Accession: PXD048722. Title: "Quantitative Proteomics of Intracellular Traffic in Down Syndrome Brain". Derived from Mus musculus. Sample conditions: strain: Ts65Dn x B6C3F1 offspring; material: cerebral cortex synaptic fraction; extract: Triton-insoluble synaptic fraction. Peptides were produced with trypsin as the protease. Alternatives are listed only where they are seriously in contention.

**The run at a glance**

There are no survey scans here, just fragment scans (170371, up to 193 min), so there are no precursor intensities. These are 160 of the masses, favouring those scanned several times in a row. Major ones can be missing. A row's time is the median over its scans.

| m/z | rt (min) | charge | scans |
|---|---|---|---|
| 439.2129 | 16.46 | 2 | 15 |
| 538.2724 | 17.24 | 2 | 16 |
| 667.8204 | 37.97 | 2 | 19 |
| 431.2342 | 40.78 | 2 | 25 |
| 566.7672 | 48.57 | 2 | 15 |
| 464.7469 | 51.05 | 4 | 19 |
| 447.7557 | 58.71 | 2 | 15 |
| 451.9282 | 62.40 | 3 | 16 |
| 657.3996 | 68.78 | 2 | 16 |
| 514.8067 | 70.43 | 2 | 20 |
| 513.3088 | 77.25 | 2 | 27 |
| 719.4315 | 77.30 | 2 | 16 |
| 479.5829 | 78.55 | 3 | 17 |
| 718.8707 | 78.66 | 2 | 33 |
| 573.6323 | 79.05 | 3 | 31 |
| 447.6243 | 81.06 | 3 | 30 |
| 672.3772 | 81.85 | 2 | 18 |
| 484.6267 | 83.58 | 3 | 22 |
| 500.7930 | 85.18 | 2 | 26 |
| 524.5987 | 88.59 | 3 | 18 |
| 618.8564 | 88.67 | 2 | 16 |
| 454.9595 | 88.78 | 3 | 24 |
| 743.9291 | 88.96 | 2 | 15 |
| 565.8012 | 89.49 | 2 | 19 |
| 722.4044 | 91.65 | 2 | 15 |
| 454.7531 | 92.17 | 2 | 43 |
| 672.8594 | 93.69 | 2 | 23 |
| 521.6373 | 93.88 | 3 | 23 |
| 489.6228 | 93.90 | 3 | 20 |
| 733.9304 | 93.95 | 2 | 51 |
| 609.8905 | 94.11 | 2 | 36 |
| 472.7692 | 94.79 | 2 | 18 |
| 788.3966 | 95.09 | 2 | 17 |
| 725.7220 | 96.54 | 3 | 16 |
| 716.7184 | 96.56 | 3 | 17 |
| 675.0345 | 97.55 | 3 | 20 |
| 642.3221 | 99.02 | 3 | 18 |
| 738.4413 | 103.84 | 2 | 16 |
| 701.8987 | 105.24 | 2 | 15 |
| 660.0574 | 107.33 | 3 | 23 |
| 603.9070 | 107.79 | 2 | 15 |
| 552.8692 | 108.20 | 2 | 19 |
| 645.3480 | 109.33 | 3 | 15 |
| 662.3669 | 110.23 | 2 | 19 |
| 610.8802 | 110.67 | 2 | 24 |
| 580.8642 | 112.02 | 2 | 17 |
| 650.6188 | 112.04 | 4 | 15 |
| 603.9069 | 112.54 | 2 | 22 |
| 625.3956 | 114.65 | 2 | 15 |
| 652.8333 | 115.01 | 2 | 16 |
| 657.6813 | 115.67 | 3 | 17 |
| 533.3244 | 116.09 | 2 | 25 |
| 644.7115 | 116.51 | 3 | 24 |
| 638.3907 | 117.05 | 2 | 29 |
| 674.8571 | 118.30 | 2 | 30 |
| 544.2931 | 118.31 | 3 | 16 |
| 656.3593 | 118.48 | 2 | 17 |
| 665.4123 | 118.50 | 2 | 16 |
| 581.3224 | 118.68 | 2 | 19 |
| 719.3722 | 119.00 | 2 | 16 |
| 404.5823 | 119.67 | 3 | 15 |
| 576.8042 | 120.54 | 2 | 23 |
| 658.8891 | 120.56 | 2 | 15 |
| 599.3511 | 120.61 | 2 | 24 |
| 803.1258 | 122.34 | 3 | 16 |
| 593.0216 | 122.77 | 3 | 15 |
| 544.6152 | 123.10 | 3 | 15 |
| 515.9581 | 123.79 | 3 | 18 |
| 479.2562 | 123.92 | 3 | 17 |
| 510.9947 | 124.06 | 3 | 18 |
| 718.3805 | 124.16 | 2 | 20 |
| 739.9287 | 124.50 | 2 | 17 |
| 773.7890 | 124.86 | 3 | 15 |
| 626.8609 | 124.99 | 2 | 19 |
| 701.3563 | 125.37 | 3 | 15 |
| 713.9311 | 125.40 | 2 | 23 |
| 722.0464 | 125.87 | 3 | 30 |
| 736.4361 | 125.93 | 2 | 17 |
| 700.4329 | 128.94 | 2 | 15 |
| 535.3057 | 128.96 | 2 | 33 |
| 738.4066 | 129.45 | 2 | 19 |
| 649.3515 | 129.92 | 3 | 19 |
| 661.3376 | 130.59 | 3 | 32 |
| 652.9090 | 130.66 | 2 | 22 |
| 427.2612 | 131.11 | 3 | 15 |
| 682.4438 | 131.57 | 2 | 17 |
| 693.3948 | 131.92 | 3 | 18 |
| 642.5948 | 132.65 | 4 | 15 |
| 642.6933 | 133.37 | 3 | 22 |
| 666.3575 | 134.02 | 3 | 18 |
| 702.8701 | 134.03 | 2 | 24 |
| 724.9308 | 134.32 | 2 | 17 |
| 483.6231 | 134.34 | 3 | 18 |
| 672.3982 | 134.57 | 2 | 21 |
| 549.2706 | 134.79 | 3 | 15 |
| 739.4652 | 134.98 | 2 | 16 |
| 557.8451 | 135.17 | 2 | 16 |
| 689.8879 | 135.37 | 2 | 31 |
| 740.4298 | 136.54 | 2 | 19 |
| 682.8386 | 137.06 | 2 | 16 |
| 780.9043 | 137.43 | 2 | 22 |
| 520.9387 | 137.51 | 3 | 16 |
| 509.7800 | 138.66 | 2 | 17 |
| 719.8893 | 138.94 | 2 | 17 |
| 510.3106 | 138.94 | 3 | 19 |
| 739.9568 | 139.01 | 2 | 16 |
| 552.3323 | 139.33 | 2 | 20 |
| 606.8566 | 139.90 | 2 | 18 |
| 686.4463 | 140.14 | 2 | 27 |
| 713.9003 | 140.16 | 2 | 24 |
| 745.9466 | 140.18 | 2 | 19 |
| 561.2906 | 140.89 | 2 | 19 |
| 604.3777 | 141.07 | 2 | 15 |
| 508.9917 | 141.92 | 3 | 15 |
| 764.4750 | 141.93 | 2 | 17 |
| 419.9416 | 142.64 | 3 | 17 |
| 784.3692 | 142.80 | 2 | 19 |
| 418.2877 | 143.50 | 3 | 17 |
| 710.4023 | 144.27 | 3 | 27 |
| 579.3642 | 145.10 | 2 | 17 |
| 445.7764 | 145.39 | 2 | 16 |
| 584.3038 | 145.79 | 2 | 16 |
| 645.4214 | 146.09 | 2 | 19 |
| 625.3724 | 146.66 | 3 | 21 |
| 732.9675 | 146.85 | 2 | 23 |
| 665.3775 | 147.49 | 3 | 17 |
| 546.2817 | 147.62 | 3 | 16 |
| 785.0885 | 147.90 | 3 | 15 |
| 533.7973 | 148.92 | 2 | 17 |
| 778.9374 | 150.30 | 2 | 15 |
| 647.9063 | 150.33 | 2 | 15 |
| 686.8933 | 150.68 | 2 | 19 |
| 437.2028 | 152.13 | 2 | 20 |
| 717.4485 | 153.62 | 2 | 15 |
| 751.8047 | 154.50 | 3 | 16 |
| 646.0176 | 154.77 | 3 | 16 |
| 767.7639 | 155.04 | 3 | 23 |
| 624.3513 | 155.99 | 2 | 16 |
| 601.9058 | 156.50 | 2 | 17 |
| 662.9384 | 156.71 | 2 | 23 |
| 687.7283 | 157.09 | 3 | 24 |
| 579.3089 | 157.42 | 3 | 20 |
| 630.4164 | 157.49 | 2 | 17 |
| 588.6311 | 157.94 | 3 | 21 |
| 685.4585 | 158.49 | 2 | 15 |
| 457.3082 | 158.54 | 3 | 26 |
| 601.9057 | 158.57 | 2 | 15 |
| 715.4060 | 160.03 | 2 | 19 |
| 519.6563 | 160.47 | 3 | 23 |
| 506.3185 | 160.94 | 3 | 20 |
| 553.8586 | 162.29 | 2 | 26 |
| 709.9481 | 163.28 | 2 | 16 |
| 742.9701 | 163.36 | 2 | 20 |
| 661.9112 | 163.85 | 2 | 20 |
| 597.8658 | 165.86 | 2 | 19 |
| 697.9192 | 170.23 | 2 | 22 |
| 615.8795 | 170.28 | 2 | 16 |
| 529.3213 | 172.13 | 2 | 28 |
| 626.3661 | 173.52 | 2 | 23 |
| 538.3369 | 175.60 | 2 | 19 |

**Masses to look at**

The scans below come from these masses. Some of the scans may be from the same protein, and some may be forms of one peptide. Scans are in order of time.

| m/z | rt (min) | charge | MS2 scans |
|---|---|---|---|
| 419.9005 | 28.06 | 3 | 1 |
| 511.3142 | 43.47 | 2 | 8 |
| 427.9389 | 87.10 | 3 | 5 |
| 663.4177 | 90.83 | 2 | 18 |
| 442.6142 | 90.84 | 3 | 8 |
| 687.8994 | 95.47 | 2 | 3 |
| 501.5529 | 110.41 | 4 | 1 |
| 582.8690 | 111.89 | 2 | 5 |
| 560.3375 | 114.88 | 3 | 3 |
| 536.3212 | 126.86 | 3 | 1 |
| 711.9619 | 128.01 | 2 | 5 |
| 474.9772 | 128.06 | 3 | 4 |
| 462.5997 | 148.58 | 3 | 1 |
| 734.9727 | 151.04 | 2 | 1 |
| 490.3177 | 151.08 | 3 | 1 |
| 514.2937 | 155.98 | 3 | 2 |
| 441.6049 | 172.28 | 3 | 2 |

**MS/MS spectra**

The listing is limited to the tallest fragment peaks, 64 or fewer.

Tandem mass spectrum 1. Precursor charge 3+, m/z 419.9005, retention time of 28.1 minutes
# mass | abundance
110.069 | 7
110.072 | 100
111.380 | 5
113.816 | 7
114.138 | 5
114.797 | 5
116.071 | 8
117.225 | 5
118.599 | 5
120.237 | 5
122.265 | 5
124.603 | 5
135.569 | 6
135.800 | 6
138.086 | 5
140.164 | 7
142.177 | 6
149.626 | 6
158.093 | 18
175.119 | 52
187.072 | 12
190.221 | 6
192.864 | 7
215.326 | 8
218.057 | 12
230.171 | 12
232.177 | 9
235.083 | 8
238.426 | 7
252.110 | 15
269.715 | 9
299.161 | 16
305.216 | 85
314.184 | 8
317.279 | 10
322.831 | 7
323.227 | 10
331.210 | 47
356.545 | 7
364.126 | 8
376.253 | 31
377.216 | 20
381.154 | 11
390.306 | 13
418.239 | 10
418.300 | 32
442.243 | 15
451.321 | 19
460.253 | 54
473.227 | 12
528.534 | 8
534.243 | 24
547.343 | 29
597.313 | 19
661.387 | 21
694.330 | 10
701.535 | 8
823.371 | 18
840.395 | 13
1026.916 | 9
Interpreted peaks: {"175.119": "y1", "331.210": "y3", "460.253": "y4", "597.313": "y5", "299.161": "y5^2", "840.395": "y7", "418.300": "b1", "547.343": "b2", "661.387": "b3", "158.093": "y1-NH3", "314.184": "y3-NH3", "442.243": "y4-H2O", "694.330": "y6-NH3", "823.371": "y7-NH3", "390.306": "a1", "187.072": "internal-EG", "252.110": "internal-NH", "381.154": "internal-ENH", "110.072": "imm H", "305.216": "intact tag"}
Candidate peptides:
  [+304.2071]-IENHEGVR (0.99)
Source protein: Pyruvate kinase PKM (Pkm, P52480)

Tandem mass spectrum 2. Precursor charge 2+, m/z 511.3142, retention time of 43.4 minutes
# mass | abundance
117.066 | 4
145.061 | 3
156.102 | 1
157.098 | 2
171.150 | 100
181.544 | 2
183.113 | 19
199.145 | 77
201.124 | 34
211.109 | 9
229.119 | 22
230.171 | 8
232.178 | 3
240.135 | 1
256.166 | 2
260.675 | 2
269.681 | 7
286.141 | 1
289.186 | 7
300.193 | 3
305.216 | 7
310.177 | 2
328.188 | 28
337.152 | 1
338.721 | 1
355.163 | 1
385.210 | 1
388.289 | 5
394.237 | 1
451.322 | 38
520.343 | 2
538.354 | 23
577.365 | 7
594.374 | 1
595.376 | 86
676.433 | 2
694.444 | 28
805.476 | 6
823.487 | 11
Interpreted peaks: {"451.322": "y1", "538.354": "y2", "595.376": "y3", "694.444": "y4", "823.487": "y5", "199.145": "b2", "328.188": "b3", "520.343": "y2-H2O", "577.365": "y3-H2O", "676.433": "y4-H2O", "338.721": "y4-H2O^2", "805.476": "y5-H2O", "310.177": "b3-H2O", "171.150": "a2", "300.193": "a3", "117.066": "internal-GS-CO", "145.061": "internal-GS", "157.098": "internal-VG", "201.124": "internal-VE-CO", "211.109": "internal-VE-H2O", "229.119": "internal-VE", "286.141": "internal-EVG", "385.210": "internal-VEVG", "305.216": "intact tag"}
Candidate peptides:
  VVEVGSK[+304.2071] (0.99)
Source protein: Pyruvate kinase PKM (Pkm, P52480)

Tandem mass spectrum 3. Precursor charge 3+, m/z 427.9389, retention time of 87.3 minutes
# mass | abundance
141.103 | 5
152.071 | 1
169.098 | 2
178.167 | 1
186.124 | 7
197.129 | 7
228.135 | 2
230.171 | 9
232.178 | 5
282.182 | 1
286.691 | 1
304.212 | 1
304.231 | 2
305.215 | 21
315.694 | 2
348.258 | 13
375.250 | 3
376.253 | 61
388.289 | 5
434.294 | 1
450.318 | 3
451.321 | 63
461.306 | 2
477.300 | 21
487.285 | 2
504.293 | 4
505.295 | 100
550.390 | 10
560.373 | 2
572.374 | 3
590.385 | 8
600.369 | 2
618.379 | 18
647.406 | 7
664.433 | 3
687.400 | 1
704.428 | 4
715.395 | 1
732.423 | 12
Interpreted peaks: {"451.321": "y1", "550.390": "y2", "304.212": "y3^2", "376.253": "b1", "560.373": "b3", "732.423": "b5", "434.294": "y1-NH3", "590.385": "y3-NH3", "704.428": "y4-H2O", "348.258": "a1", "305.215": "intact tag"}
Candidate peptides:
  [+304.2071]-AIADGVK[+304.2071] (0.95)
Source protein: Urocanate hydratase (Uroc1, Q8VC12)

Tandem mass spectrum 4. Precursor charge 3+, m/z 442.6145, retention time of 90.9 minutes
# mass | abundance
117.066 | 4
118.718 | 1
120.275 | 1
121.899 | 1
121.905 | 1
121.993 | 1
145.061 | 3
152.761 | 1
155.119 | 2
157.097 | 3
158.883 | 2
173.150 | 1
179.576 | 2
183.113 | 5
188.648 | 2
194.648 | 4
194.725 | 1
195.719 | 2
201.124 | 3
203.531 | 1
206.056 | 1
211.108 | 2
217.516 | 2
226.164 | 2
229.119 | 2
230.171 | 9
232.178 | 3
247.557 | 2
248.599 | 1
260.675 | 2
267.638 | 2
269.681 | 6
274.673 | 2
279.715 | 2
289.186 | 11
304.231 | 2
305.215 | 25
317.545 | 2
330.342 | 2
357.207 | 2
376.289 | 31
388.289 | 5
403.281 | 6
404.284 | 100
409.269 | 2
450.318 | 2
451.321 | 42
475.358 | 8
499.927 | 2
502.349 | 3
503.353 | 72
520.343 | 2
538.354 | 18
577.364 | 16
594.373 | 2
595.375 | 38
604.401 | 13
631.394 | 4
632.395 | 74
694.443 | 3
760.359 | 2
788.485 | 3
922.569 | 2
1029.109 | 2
Compared with scan 2, the neutral mass is about 304.21 Da heavier. Shared peaks include that scan's y1, y2, y3 and y4. Shifted by that mass: scan 2's b2 to 503.353, b3 to 632.395.
Interpreted peaks: {"451.321": "y1", "226.164": "y1^2", "538.354": "y2", "269.681": "y2^2", "595.375": "y3", "694.443": "y4", "404.284": "b1", "503.353": "b2", "632.395": "b3", "788.485": "b5", "520.343": "y2-H2O", "260.675": "y2-H2O^2", "577.364": "y3-H2O", "289.186": "y3-H2O^2", "376.289": "a1", "475.358": "a2", "604.401": "a3", "117.066": "internal-GS-CO", "145.061": "internal-GS", "157.097": "internal-VG", "201.124": "internal-VE-CO", "211.108": "internal-VE-H2O", "229.119": "internal-VE", "305.215": "intact tag"}
Candidate peptides:
  [+304.2071]-VVEVGSK[+304.2071] (0.99)
Source protein: Pyruvate kinase PKM (Pkm, P52480)

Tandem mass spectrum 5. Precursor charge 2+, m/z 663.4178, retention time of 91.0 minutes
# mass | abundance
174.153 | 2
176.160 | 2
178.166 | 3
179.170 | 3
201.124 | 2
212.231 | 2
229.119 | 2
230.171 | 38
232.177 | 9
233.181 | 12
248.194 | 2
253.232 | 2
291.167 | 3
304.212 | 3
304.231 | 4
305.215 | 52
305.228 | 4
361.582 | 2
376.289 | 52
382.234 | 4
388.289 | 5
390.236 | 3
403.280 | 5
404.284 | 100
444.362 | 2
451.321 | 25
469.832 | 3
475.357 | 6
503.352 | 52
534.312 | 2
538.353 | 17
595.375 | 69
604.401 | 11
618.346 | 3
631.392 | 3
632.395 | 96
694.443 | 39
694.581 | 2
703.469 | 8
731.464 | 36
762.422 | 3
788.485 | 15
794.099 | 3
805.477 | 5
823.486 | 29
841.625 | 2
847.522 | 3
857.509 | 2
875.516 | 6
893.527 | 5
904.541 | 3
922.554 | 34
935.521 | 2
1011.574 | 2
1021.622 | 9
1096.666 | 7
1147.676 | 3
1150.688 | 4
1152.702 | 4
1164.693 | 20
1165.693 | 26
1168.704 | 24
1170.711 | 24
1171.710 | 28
The same neutral mass as scan 4, at another charge and at about the same time. Recurring here: scan 4's b1, b2, b3, b5, y1, y2, y3 and y4.
Interpreted peaks: {"451.321": "y1", "538.353": "y2", "595.375": "y3", "694.443": "y4", "823.486": "y5", "922.554": "y6", "404.284": "b1", "503.352": "b2", "632.395": "b3", "731.464": "b4", "788.485": "b5", "875.516": "b6", "805.477": "y5-H2O", "904.541": "y6-H2O", "857.509": "b6-H2O", "376.289": "a1", "475.357": "a2", "604.401": "a3", "703.469": "a4", "847.522": "a6", "201.124": "internal-VE-CO", "229.119": "internal-VE", "305.215": "intact tag"}
Candidate peptides:
  [+304.2071]-VVEVGSK[+304.2071] (0.99)
Source protein: Pyruvate kinase PKM (Pkm, P52480)

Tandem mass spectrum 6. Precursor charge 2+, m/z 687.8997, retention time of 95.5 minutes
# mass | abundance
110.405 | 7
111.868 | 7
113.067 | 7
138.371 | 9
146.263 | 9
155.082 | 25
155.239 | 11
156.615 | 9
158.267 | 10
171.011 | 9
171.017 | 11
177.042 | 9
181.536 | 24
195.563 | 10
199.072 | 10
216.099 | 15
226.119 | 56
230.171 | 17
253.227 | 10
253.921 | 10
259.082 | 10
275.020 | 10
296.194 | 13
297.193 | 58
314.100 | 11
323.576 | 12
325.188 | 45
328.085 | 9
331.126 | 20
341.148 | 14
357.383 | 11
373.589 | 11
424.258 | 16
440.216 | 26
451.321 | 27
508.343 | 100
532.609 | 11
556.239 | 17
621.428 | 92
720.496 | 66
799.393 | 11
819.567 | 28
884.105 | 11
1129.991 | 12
Interpreted peaks: {"451.321": "y1", "508.343": "y2", "621.428": "y3", "720.496": "y4", "819.567": "y5", "216.099": "b2", "331.126": "b3", "556.239": "b6", "199.072": "b2-NH3", "314.100": "b3-NH3", "155.082": "internal-PG", "226.119": "internal-PGA", "325.188": "internal-PGAV", "341.148": "internal-QDP", "424.258": "internal-PGAVV"}
Candidate peptides:
  SQDPGAVVLGK[+304.2071] (0.99)
Source protein: Phospholipid-transporting ATPase IA (Atp8a1, P70704)

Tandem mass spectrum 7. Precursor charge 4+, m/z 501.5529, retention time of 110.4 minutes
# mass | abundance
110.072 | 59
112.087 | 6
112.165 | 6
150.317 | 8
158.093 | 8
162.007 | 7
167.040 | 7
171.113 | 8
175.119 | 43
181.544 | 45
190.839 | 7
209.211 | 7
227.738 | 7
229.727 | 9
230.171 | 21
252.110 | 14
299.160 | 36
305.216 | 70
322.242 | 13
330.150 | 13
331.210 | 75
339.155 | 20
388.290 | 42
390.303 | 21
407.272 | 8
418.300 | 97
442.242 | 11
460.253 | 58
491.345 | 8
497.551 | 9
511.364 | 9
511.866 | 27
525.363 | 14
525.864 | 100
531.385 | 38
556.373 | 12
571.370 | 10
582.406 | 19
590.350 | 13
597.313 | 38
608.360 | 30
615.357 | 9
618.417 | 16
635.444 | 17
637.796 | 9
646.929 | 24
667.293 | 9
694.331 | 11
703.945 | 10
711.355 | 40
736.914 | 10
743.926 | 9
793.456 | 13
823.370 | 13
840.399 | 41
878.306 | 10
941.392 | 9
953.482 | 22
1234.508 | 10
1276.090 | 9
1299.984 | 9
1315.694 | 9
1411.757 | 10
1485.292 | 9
Relative to scan 1, the neutral mass is about 745.50 Da heavier. The peaks in common include scan 1's b1, y1, y3, y4, y5, y5^2 and y7.
Interpreted peaks: {"175.119": "y1", "331.210": "y3", "460.253": "y4", "597.313": "y5", "299.160": "y5^2", "711.355": "y6", "840.399": "y7", "953.482": "y8", "736.914": "y10^2", "793.456": "y11^2", "418.300": "b1", "531.385": "b2", "618.417": "b3", "525.864": "b4^2", "582.406": "b5^2", "646.929": "b6^2", "703.945": "b7^2", "158.093": "y1-NH3", "442.242": "y4-H2O", "694.331": "y6-NH3", "823.370": "y7-NH3", "390.303": "a1", "252.110": "internal-NH", "110.072": "imm H", "112.087": "imm R-NH3", "305.216": "intact tag"}
Candidate peptides:
  [+304.2071]-IISK[+304.2071]IENHEGVR (0.99)
Source protein: Pyruvate kinase PKM (Pkm, P52480)

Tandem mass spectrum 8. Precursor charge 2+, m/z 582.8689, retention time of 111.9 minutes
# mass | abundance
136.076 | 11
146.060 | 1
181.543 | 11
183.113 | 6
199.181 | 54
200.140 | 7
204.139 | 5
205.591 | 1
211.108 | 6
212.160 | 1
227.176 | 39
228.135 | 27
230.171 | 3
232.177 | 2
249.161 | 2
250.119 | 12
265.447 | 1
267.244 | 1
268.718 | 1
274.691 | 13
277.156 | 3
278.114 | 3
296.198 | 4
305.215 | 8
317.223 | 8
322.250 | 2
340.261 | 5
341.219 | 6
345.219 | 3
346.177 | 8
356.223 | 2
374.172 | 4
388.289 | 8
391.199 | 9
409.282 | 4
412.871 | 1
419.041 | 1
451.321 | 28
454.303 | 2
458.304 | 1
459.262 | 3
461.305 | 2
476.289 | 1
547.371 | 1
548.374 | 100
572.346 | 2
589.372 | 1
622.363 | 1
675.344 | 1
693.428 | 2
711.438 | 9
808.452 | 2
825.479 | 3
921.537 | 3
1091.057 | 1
Interpreted peaks: {"451.321": "y1", "548.374": "y2", "711.438": "y3", "825.479": "y4", "227.176": "b2", "340.261": "b3", "454.303": "b4", "693.428": "y3-H2O", "808.452": "y4-NH3", "921.537": "y5-NH3", "322.250": "b3-H2O", "199.181": "a2", "200.140": "internal-LN-CO", "228.135": "internal-LN", "250.119": "internal-NY-CO", "278.114": "internal-NY", "341.219": "internal-ILN", "391.199": "internal-LNY", "136.076": "imm Y", "305.215": "intact tag"}
Candidate peptides:
  LILNYPK[+304.2071] (0.98)
Source protein: Neurofibromin (Nf1, Q04690)

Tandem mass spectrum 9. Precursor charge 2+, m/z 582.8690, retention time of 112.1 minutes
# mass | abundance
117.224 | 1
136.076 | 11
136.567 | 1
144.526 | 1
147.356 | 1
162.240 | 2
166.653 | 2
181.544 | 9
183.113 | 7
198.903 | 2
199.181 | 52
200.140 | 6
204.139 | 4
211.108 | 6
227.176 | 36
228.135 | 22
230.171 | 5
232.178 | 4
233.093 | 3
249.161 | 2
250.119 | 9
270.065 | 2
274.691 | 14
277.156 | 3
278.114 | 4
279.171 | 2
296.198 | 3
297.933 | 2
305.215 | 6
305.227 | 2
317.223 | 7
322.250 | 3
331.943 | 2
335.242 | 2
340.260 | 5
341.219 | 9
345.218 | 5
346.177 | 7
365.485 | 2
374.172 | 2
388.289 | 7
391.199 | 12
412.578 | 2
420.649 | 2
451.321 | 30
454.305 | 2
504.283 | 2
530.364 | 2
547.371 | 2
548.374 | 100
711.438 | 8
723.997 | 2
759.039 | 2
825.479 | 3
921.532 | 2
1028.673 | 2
Same precursor as scan 8 and at about the same time. Shared peaks include that scan's b2, b3, b4, y1, y2, y3 and y4.
Interpreted peaks: {"451.321": "y1", "548.374": "y2", "711.438": "y3", "825.479": "y4", "227.176": "b2", "340.260": "b3", "454.305": "b4", "530.364": "y2-H2O", "921.532": "y5-NH3", "322.250": "b3-H2O", "199.181": "a2", "200.140": "internal-LN-CO", "228.135": "internal-LN", "250.119": "internal-NY-CO", "278.114": "internal-NY", "341.219": "internal-ILN", "391.199": "internal-LNY", "504.283": "internal-ILNY", "136.076": "imm Y", "305.215": "intact tag"}
Candidate peptides:
  LILNYPK[+304.2071] (0.98)
Source protein: Neurofibromin (Nf1, Q04690)

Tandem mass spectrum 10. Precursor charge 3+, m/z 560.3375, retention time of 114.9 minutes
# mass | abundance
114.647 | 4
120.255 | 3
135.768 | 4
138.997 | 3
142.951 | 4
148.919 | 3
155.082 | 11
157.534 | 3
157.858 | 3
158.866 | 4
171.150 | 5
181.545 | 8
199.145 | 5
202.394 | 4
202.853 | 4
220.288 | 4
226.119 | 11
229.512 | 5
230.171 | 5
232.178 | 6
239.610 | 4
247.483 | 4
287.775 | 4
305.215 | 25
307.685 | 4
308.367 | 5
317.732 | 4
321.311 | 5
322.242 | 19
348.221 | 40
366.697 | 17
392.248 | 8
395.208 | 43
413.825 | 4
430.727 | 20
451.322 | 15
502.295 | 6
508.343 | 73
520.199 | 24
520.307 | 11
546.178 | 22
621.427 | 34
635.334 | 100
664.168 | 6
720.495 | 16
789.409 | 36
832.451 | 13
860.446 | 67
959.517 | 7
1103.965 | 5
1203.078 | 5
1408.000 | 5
Relative to scan 6, this peptide measures about 304.21 Da heavier. Shared peaks include that scan's y1, y2, y3 and y4. Shifted by that mass: scan 6's b2 to 520.307, b3 to 635.334, b6 to 860.446.
Interpreted peaks: {"451.322": "y1", "508.343": "y2", "621.427": "y3", "720.495": "y4", "392.248": "b1", "520.307": "b2", "635.334": "b3", "789.409": "b5", "860.446": "b6", "959.517": "b7", "502.295": "b2-H2O", "832.451": "a6", "155.082": "internal-PG", "171.150": "internal-VV-CO", "199.145": "internal-VV", "226.119": "internal-PGA", "305.215": "intact tag"}
Candidate peptides:
  [+304.2071]-SQDPGAVVLGK[+304.2071] (0.99)
Source protein: Phospholipid-transporting ATPase IA (Atp8a1, P70704)

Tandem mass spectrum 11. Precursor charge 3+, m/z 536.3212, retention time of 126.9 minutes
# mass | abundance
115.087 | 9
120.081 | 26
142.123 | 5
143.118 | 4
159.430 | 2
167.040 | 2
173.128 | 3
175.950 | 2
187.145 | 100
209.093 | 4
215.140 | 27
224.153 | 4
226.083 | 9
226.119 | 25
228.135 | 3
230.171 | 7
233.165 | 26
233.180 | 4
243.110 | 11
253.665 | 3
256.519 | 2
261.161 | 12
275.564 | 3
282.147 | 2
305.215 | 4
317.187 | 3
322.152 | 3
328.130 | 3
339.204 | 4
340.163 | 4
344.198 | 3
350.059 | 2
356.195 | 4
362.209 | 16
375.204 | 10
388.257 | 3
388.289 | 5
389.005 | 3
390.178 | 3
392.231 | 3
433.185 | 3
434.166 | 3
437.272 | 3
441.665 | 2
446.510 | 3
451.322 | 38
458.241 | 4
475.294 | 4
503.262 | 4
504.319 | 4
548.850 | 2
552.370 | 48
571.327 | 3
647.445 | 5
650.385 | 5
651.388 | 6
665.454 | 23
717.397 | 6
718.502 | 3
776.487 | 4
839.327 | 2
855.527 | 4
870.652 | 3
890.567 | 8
Interpreted peaks: {"451.322": "y1", "552.370": "y2", "665.454": "y3", "890.567": "y5", "215.140": "b2", "362.209": "b3", "475.294": "b4", "717.397": "b6", "647.445": "y3-H2O", "776.487": "y4-NH3", "388.257": "y4-H2O^2", "437.272": "y5-NH3^2", "344.198": "b3-H2O", "571.327": "b5-H2O", "187.145": "a2", "226.119": "internal-QP", "228.135": "internal-IN", "233.165": "internal-IF-CO", "243.110": "internal-NQ", "261.161": "internal-IF", "339.204": "internal-PQL", "340.163": "internal-NQP", "356.195": "internal-INQ", "375.204": "internal-FIN", "503.262": "internal-FINQ", "120.081": "imm F", "305.215": "intact tag"}
Candidate peptides:
  TIFINQPQLTK[+304.2071] (0.99)
Source protein: Phospholipid-transporting ATPase IA (Atp8a1, P70704)

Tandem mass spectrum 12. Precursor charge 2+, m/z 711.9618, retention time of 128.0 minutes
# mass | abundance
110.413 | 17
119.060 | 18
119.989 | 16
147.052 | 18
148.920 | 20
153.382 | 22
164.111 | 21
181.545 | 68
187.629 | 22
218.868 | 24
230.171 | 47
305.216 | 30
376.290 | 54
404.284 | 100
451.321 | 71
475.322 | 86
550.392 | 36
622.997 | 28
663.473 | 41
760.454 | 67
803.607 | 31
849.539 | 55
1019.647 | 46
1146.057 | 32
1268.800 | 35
Interpreted peaks: {"451.321": "y1", "550.392": "y2", "663.473": "y3", "849.539": "y5", "1019.647": "y7", "404.284": "b1", "475.322": "b2", "760.454": "b5", "376.290": "a1", "305.216": "intact tag"}
Candidate peptides:
  [+304.2071]-VAVGEIVK[+304.2071] (0.99)
Source protein: Phospholipid-transporting ATPase IA (Atp8a1, P70704)

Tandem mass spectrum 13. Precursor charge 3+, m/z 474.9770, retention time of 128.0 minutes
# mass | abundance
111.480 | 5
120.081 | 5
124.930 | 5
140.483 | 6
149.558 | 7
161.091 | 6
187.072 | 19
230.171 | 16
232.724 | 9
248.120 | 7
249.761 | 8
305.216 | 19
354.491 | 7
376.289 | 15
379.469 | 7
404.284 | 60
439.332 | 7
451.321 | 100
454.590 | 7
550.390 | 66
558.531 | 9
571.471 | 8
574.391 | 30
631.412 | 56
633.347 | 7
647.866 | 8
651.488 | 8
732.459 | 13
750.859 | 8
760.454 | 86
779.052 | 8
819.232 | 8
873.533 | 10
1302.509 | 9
The same neutral mass as scan 12, in a different charge state and at about the same time. Recurring here: that scan's b1, b5, y1 and y2.
Interpreted peaks: {"451.321": "y1", "550.390": "y2", "404.284": "b1", "574.391": "b3", "631.412": "b4", "760.454": "b5", "873.533": "b6", "376.289": "a1", "732.459": "a5", "187.072": "internal-GE", "305.216": "intact tag"}
Candidate peptides:
  [+304.2071]-VAVGEIVK[+304.2071] (0.99)
Source protein: Phospholipid-transporting ATPase IA (Atp8a1, P70704)

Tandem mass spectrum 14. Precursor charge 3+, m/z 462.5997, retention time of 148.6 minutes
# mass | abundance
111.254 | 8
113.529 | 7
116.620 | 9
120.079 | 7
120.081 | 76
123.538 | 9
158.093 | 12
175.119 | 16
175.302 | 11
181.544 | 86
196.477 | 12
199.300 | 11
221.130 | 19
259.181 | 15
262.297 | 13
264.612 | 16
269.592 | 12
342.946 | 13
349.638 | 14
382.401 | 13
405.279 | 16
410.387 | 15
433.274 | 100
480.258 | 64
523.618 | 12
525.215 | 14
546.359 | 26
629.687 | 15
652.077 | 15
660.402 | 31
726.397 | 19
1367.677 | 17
Interpreted peaks: {"175.119": "y1", "480.258": "y4", "726.397": "y6", "433.274": "b1", "546.359": "b2", "660.402": "b3", "158.093": "y1-NH3", "405.279": "a1", "120.081": "imm F"}
Candidate peptides:
  [+304.2071]-QLNFVFTGR (0.98)
Source protein: Phospholipid-transporting ATPase IA (Atp8a1, P70704)

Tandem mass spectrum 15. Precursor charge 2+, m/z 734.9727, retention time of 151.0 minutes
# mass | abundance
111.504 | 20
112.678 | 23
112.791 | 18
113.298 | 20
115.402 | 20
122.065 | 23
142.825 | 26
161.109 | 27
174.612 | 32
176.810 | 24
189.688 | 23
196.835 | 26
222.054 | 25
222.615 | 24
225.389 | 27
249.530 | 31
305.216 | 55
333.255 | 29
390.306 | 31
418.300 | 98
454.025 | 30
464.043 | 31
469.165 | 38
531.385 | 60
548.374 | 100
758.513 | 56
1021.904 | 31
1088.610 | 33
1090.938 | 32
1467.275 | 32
Compared with scan 9, this peptide measures about 304.21 Da heavier. Shared peaks include that scan's y2. Moved by the same mass: that scan's b2 to 531.385, b4 to 758.513.
Interpreted peaks: {"548.374": "y2", "418.300": "b1", "531.385": "b2", "758.513": "b4", "390.306": "a1", "305.216": "intact tag"}
Candidate peptides:
  [+304.2071]-LILNYPK[+304.2071] (0.90)
Source protein: Neurofibromin (Nf1, Q04690)

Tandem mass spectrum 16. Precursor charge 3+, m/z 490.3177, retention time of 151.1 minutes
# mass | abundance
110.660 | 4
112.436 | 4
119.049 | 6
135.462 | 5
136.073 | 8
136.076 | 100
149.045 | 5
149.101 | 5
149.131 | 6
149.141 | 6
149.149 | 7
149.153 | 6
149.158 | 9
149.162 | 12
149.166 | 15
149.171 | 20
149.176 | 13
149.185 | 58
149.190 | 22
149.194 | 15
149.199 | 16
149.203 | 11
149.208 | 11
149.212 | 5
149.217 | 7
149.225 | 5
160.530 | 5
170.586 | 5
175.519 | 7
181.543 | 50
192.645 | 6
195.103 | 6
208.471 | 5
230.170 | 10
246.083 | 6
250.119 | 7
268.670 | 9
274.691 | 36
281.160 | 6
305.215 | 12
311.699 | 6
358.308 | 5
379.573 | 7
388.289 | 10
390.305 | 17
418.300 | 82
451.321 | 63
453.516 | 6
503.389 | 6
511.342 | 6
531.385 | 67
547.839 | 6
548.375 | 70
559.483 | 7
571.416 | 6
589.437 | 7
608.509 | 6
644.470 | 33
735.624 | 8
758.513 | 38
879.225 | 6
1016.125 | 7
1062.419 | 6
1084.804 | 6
The same neutral mass as scan 15, at another charge and at about the same time. Shared peaks include scan 15's b1, b2, b4 and y2.
Interpreted peaks: {"451.321": "y1", "548.375": "y2", "274.691": "y2^2", "418.300": "b1", "531.385": "b2", "644.470": "b3", "758.513": "b4", "390.305": "a1", "503.389": "a2", "136.076": "imm Y", "305.215": "intact tag"}
Candidate peptides:
  [+304.2071]-LILNYPK[+304.2071] (0.95)
Source protein: Neurofibromin (Nf1, Q04690)

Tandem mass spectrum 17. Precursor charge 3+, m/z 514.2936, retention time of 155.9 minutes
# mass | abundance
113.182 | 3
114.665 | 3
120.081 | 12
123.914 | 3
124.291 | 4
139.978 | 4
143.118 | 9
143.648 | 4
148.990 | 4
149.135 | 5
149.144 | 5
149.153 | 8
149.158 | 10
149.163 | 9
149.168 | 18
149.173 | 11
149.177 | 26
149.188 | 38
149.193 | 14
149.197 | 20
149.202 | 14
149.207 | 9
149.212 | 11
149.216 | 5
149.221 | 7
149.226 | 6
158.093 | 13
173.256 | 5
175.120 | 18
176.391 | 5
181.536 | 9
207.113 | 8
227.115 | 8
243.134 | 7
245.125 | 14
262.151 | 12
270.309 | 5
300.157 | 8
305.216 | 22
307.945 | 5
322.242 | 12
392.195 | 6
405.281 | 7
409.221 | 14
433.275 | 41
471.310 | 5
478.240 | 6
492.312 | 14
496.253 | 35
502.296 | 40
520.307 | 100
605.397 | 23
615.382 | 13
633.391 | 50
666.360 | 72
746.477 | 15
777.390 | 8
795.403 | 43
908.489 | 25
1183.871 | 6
Interpreted peaks: {"175.120": "y1", "262.151": "y2", "409.221": "y3", "496.253": "y4", "666.360": "y6", "795.403": "y7", "908.489": "y8", "433.275": "b1", "520.307": "b2", "633.391": "b3", "746.477": "b4", "158.093": "y1-NH3", "245.125": "y2-NH3", "392.195": "y3-NH3", "478.240": "y4-H2O", "777.390": "y7-H2O", "502.296": "b2-H2O", "615.382": "b3-H2O", "405.281": "a1", "492.312": "a2", "605.397": "a3", "243.134": "internal-LE", "300.157": "internal-LEG", "120.081": "imm F", "305.216": "intact tag"}
Candidate peptides:
  [+304.2071]-QSILEGLSFSR (0.99)
Source protein: Constitutive coactivator of PPAR-gamma-like protein 1 (FAM120A, Q6A0A9)

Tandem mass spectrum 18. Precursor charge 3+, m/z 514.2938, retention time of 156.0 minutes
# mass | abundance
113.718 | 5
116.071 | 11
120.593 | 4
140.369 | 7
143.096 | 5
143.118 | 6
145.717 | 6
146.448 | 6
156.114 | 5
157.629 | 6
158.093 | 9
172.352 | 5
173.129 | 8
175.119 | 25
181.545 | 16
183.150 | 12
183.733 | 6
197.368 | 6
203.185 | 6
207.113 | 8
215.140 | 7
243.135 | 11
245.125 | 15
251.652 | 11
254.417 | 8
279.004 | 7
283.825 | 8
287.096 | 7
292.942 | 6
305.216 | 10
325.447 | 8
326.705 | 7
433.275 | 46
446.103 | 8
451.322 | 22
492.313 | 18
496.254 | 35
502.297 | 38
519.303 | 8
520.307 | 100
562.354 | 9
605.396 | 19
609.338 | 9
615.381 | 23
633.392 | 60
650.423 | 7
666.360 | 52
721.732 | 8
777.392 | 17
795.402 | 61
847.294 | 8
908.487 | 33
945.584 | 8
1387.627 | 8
The same precursor as scan 17 and at about the same time. The peaks in common include scan 17's b1, b2, b3, y1, y4, y6, y7 and y8.
Interpreted peaks: {"175.119": "y1", "496.254": "y4", "609.338": "y5", "666.360": "y6", "795.402": "y7", "908.487": "y8", "433.275": "b1", "520.307": "b2", "633.392": "b3", "158.093": "y1-NH3", "245.125": "y2-NH3", "777.392": "y7-H2O", "502.297": "b2-H2O", "615.381": "b3-H2O", "492.313": "a2", "605.396": "a3", "215.140": "internal-LE-CO", "243.135": "internal-LE", "305.216": "intact tag"}
Candidate peptides:
  [+304.2071]-QSILEGLSFSR (0.99)
Source protein: Constitutive coactivator of PPAR-gamma-like protein 1 (FAM120A, Q6A0A9)

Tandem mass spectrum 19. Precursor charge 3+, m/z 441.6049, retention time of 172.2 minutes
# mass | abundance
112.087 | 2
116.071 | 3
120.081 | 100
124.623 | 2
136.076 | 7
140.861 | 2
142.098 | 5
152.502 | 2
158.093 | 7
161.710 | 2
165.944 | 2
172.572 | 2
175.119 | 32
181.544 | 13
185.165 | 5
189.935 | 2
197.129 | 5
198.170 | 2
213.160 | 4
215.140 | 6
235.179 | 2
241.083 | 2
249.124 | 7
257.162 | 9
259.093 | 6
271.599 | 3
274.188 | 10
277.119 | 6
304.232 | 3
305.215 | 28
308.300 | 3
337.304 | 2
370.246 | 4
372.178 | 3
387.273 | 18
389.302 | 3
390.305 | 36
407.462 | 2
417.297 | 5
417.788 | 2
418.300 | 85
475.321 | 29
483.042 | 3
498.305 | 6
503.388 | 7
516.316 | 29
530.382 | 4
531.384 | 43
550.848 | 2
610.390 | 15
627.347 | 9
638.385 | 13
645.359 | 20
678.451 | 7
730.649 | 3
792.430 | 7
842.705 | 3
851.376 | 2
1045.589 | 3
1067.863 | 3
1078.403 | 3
Interpreted peaks: {"175.119": "y1", "274.188": "y2", "387.273": "y3", "516.316": "y4", "645.359": "y5", "792.430": "y6", "418.300": "b1", "531.384": "b2", "678.451": "b3", "158.093": "y1-NH3", "257.162": "y2-NH3", "370.246": "y3-NH3", "498.305": "y4-H2O", "627.347": "y5-H2O", "390.305": "a1", "503.388": "a2", "185.165": "internal-LV-CO", "213.160": "internal-LV", "241.083": "internal-EE-H2O", "249.124": "internal-FE-CO", "259.093": "internal-EE", "277.119": "internal-FE", "372.178": "internal-EEL", "112.087": "imm R-NH3", "120.081": "imm F", "305.215": "intact tag"}
Candidate peptides:
  [+304.2071]-LLFEELVR (0.99)
Source protein: a variant or close relative of Pyruvate kinase PKM (Pkm, P52480)

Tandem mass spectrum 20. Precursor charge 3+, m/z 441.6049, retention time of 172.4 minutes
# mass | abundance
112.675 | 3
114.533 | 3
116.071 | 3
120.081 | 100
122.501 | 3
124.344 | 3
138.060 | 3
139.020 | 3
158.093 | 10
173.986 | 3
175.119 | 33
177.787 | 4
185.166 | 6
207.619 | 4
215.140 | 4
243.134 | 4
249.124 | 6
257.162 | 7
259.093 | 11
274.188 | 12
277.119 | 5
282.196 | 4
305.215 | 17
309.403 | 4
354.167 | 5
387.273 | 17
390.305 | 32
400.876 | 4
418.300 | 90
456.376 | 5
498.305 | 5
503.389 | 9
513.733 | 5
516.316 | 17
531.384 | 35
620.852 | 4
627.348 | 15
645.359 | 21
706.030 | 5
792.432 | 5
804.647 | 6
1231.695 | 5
The same precursor as scan 19 and at about the same time. Recurring here: that scan's b1, b2, y1, y2, y3, y4, y5 and y6.
Interpreted peaks: {"175.119": "y1", "274.188": "y2", "387.273": "y3", "516.316": "y4", "645.359": "y5", "792.432": "y6", "418.300": "b1", "531.384": "b2", "158.093": "y1-NH3", "257.162": "y2-NH3", "498.305": "y4-H2O", "627.348": "y5-H2O", "390.305": "a1", "503.389": "a2", "215.140": "internal-EL-CO", "243.134": "internal-EL", "249.124": "internal-FE-CO", "259.093": "internal-EE", "277.119": "internal-FE", "120.081": "imm F", "305.215": "intact tag"}
Candidate peptides:
  [+304.2071]-LLFEELVR (0.99)
Source protein: a variant or close relative of Pyruvate kinase PKM (Pkm, P52480)

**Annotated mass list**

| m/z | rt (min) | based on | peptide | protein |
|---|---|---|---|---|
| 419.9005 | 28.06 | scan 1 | [+304.2071]-IENHEGVR | Pkm |
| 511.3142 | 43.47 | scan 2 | VVEVGSK[+304.2071] | Pkm |
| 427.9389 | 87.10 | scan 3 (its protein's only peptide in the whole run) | [+304.2071]-AIADGVK[+304.2071] | Uroc1 (rests on one peptide) |
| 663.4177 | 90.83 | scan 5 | [+304.2071]-VVEVGSK[+304.2071] | Pkm |
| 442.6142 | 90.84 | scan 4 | [+304.2071]-VVEVGSK[+304.2071] | Pkm |
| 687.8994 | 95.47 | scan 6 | SQDPGAVVLGK[+304.2071] | Atp8a1 |
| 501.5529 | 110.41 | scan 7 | [+304.2071]-IISK[+304.2071]IENHEGVR | Pkm |
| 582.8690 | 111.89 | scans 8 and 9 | LILNYPK[+304.2071] | Nf1 |
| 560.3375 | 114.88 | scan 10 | [+304.2071]-SQDPGAVVLGK[+304.2071] | Atp8a1 |
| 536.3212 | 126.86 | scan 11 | TIFINQPQLTK[+304.2071] | Atp8a1 |
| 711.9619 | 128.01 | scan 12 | [+304.2071]-VAVGEIVK[+304.2071] | Atp8a1 |
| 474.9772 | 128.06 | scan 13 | [+304.2071]-VAVGEIVK[+304.2071] | Atp8a1 |
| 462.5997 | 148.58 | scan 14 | [+304.2071]-QLNFVFTGR | Atp8a1 |
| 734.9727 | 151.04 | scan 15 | [+304.2071]-LILNYPK[+304.2071] | Nf1 |
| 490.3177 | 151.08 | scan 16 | [+304.2071]-LILNYPK[+304.2071] | Nf1 |
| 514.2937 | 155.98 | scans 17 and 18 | [+304.2071]-QSILEGLSFSR | FAM120A |
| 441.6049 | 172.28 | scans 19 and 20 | [+304.2071]-LLFEELVR | a variant or close relative of Pkm |

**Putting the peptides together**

- Scans 1, 2, 4, 5, 7, 19 and 20: 4 peptides of Pyruvate kinase PKM (Pkm, P52480) or of its close relatives.
- Scans 6, 10, 11, 12, 13 and 14: 4 peptides of Phospholipid-transporting ATPase IA (Atp8a1, P70704). These scans cover residues 38-48, 151-158, 517-525 and 1091-1101 of its 1164 residues.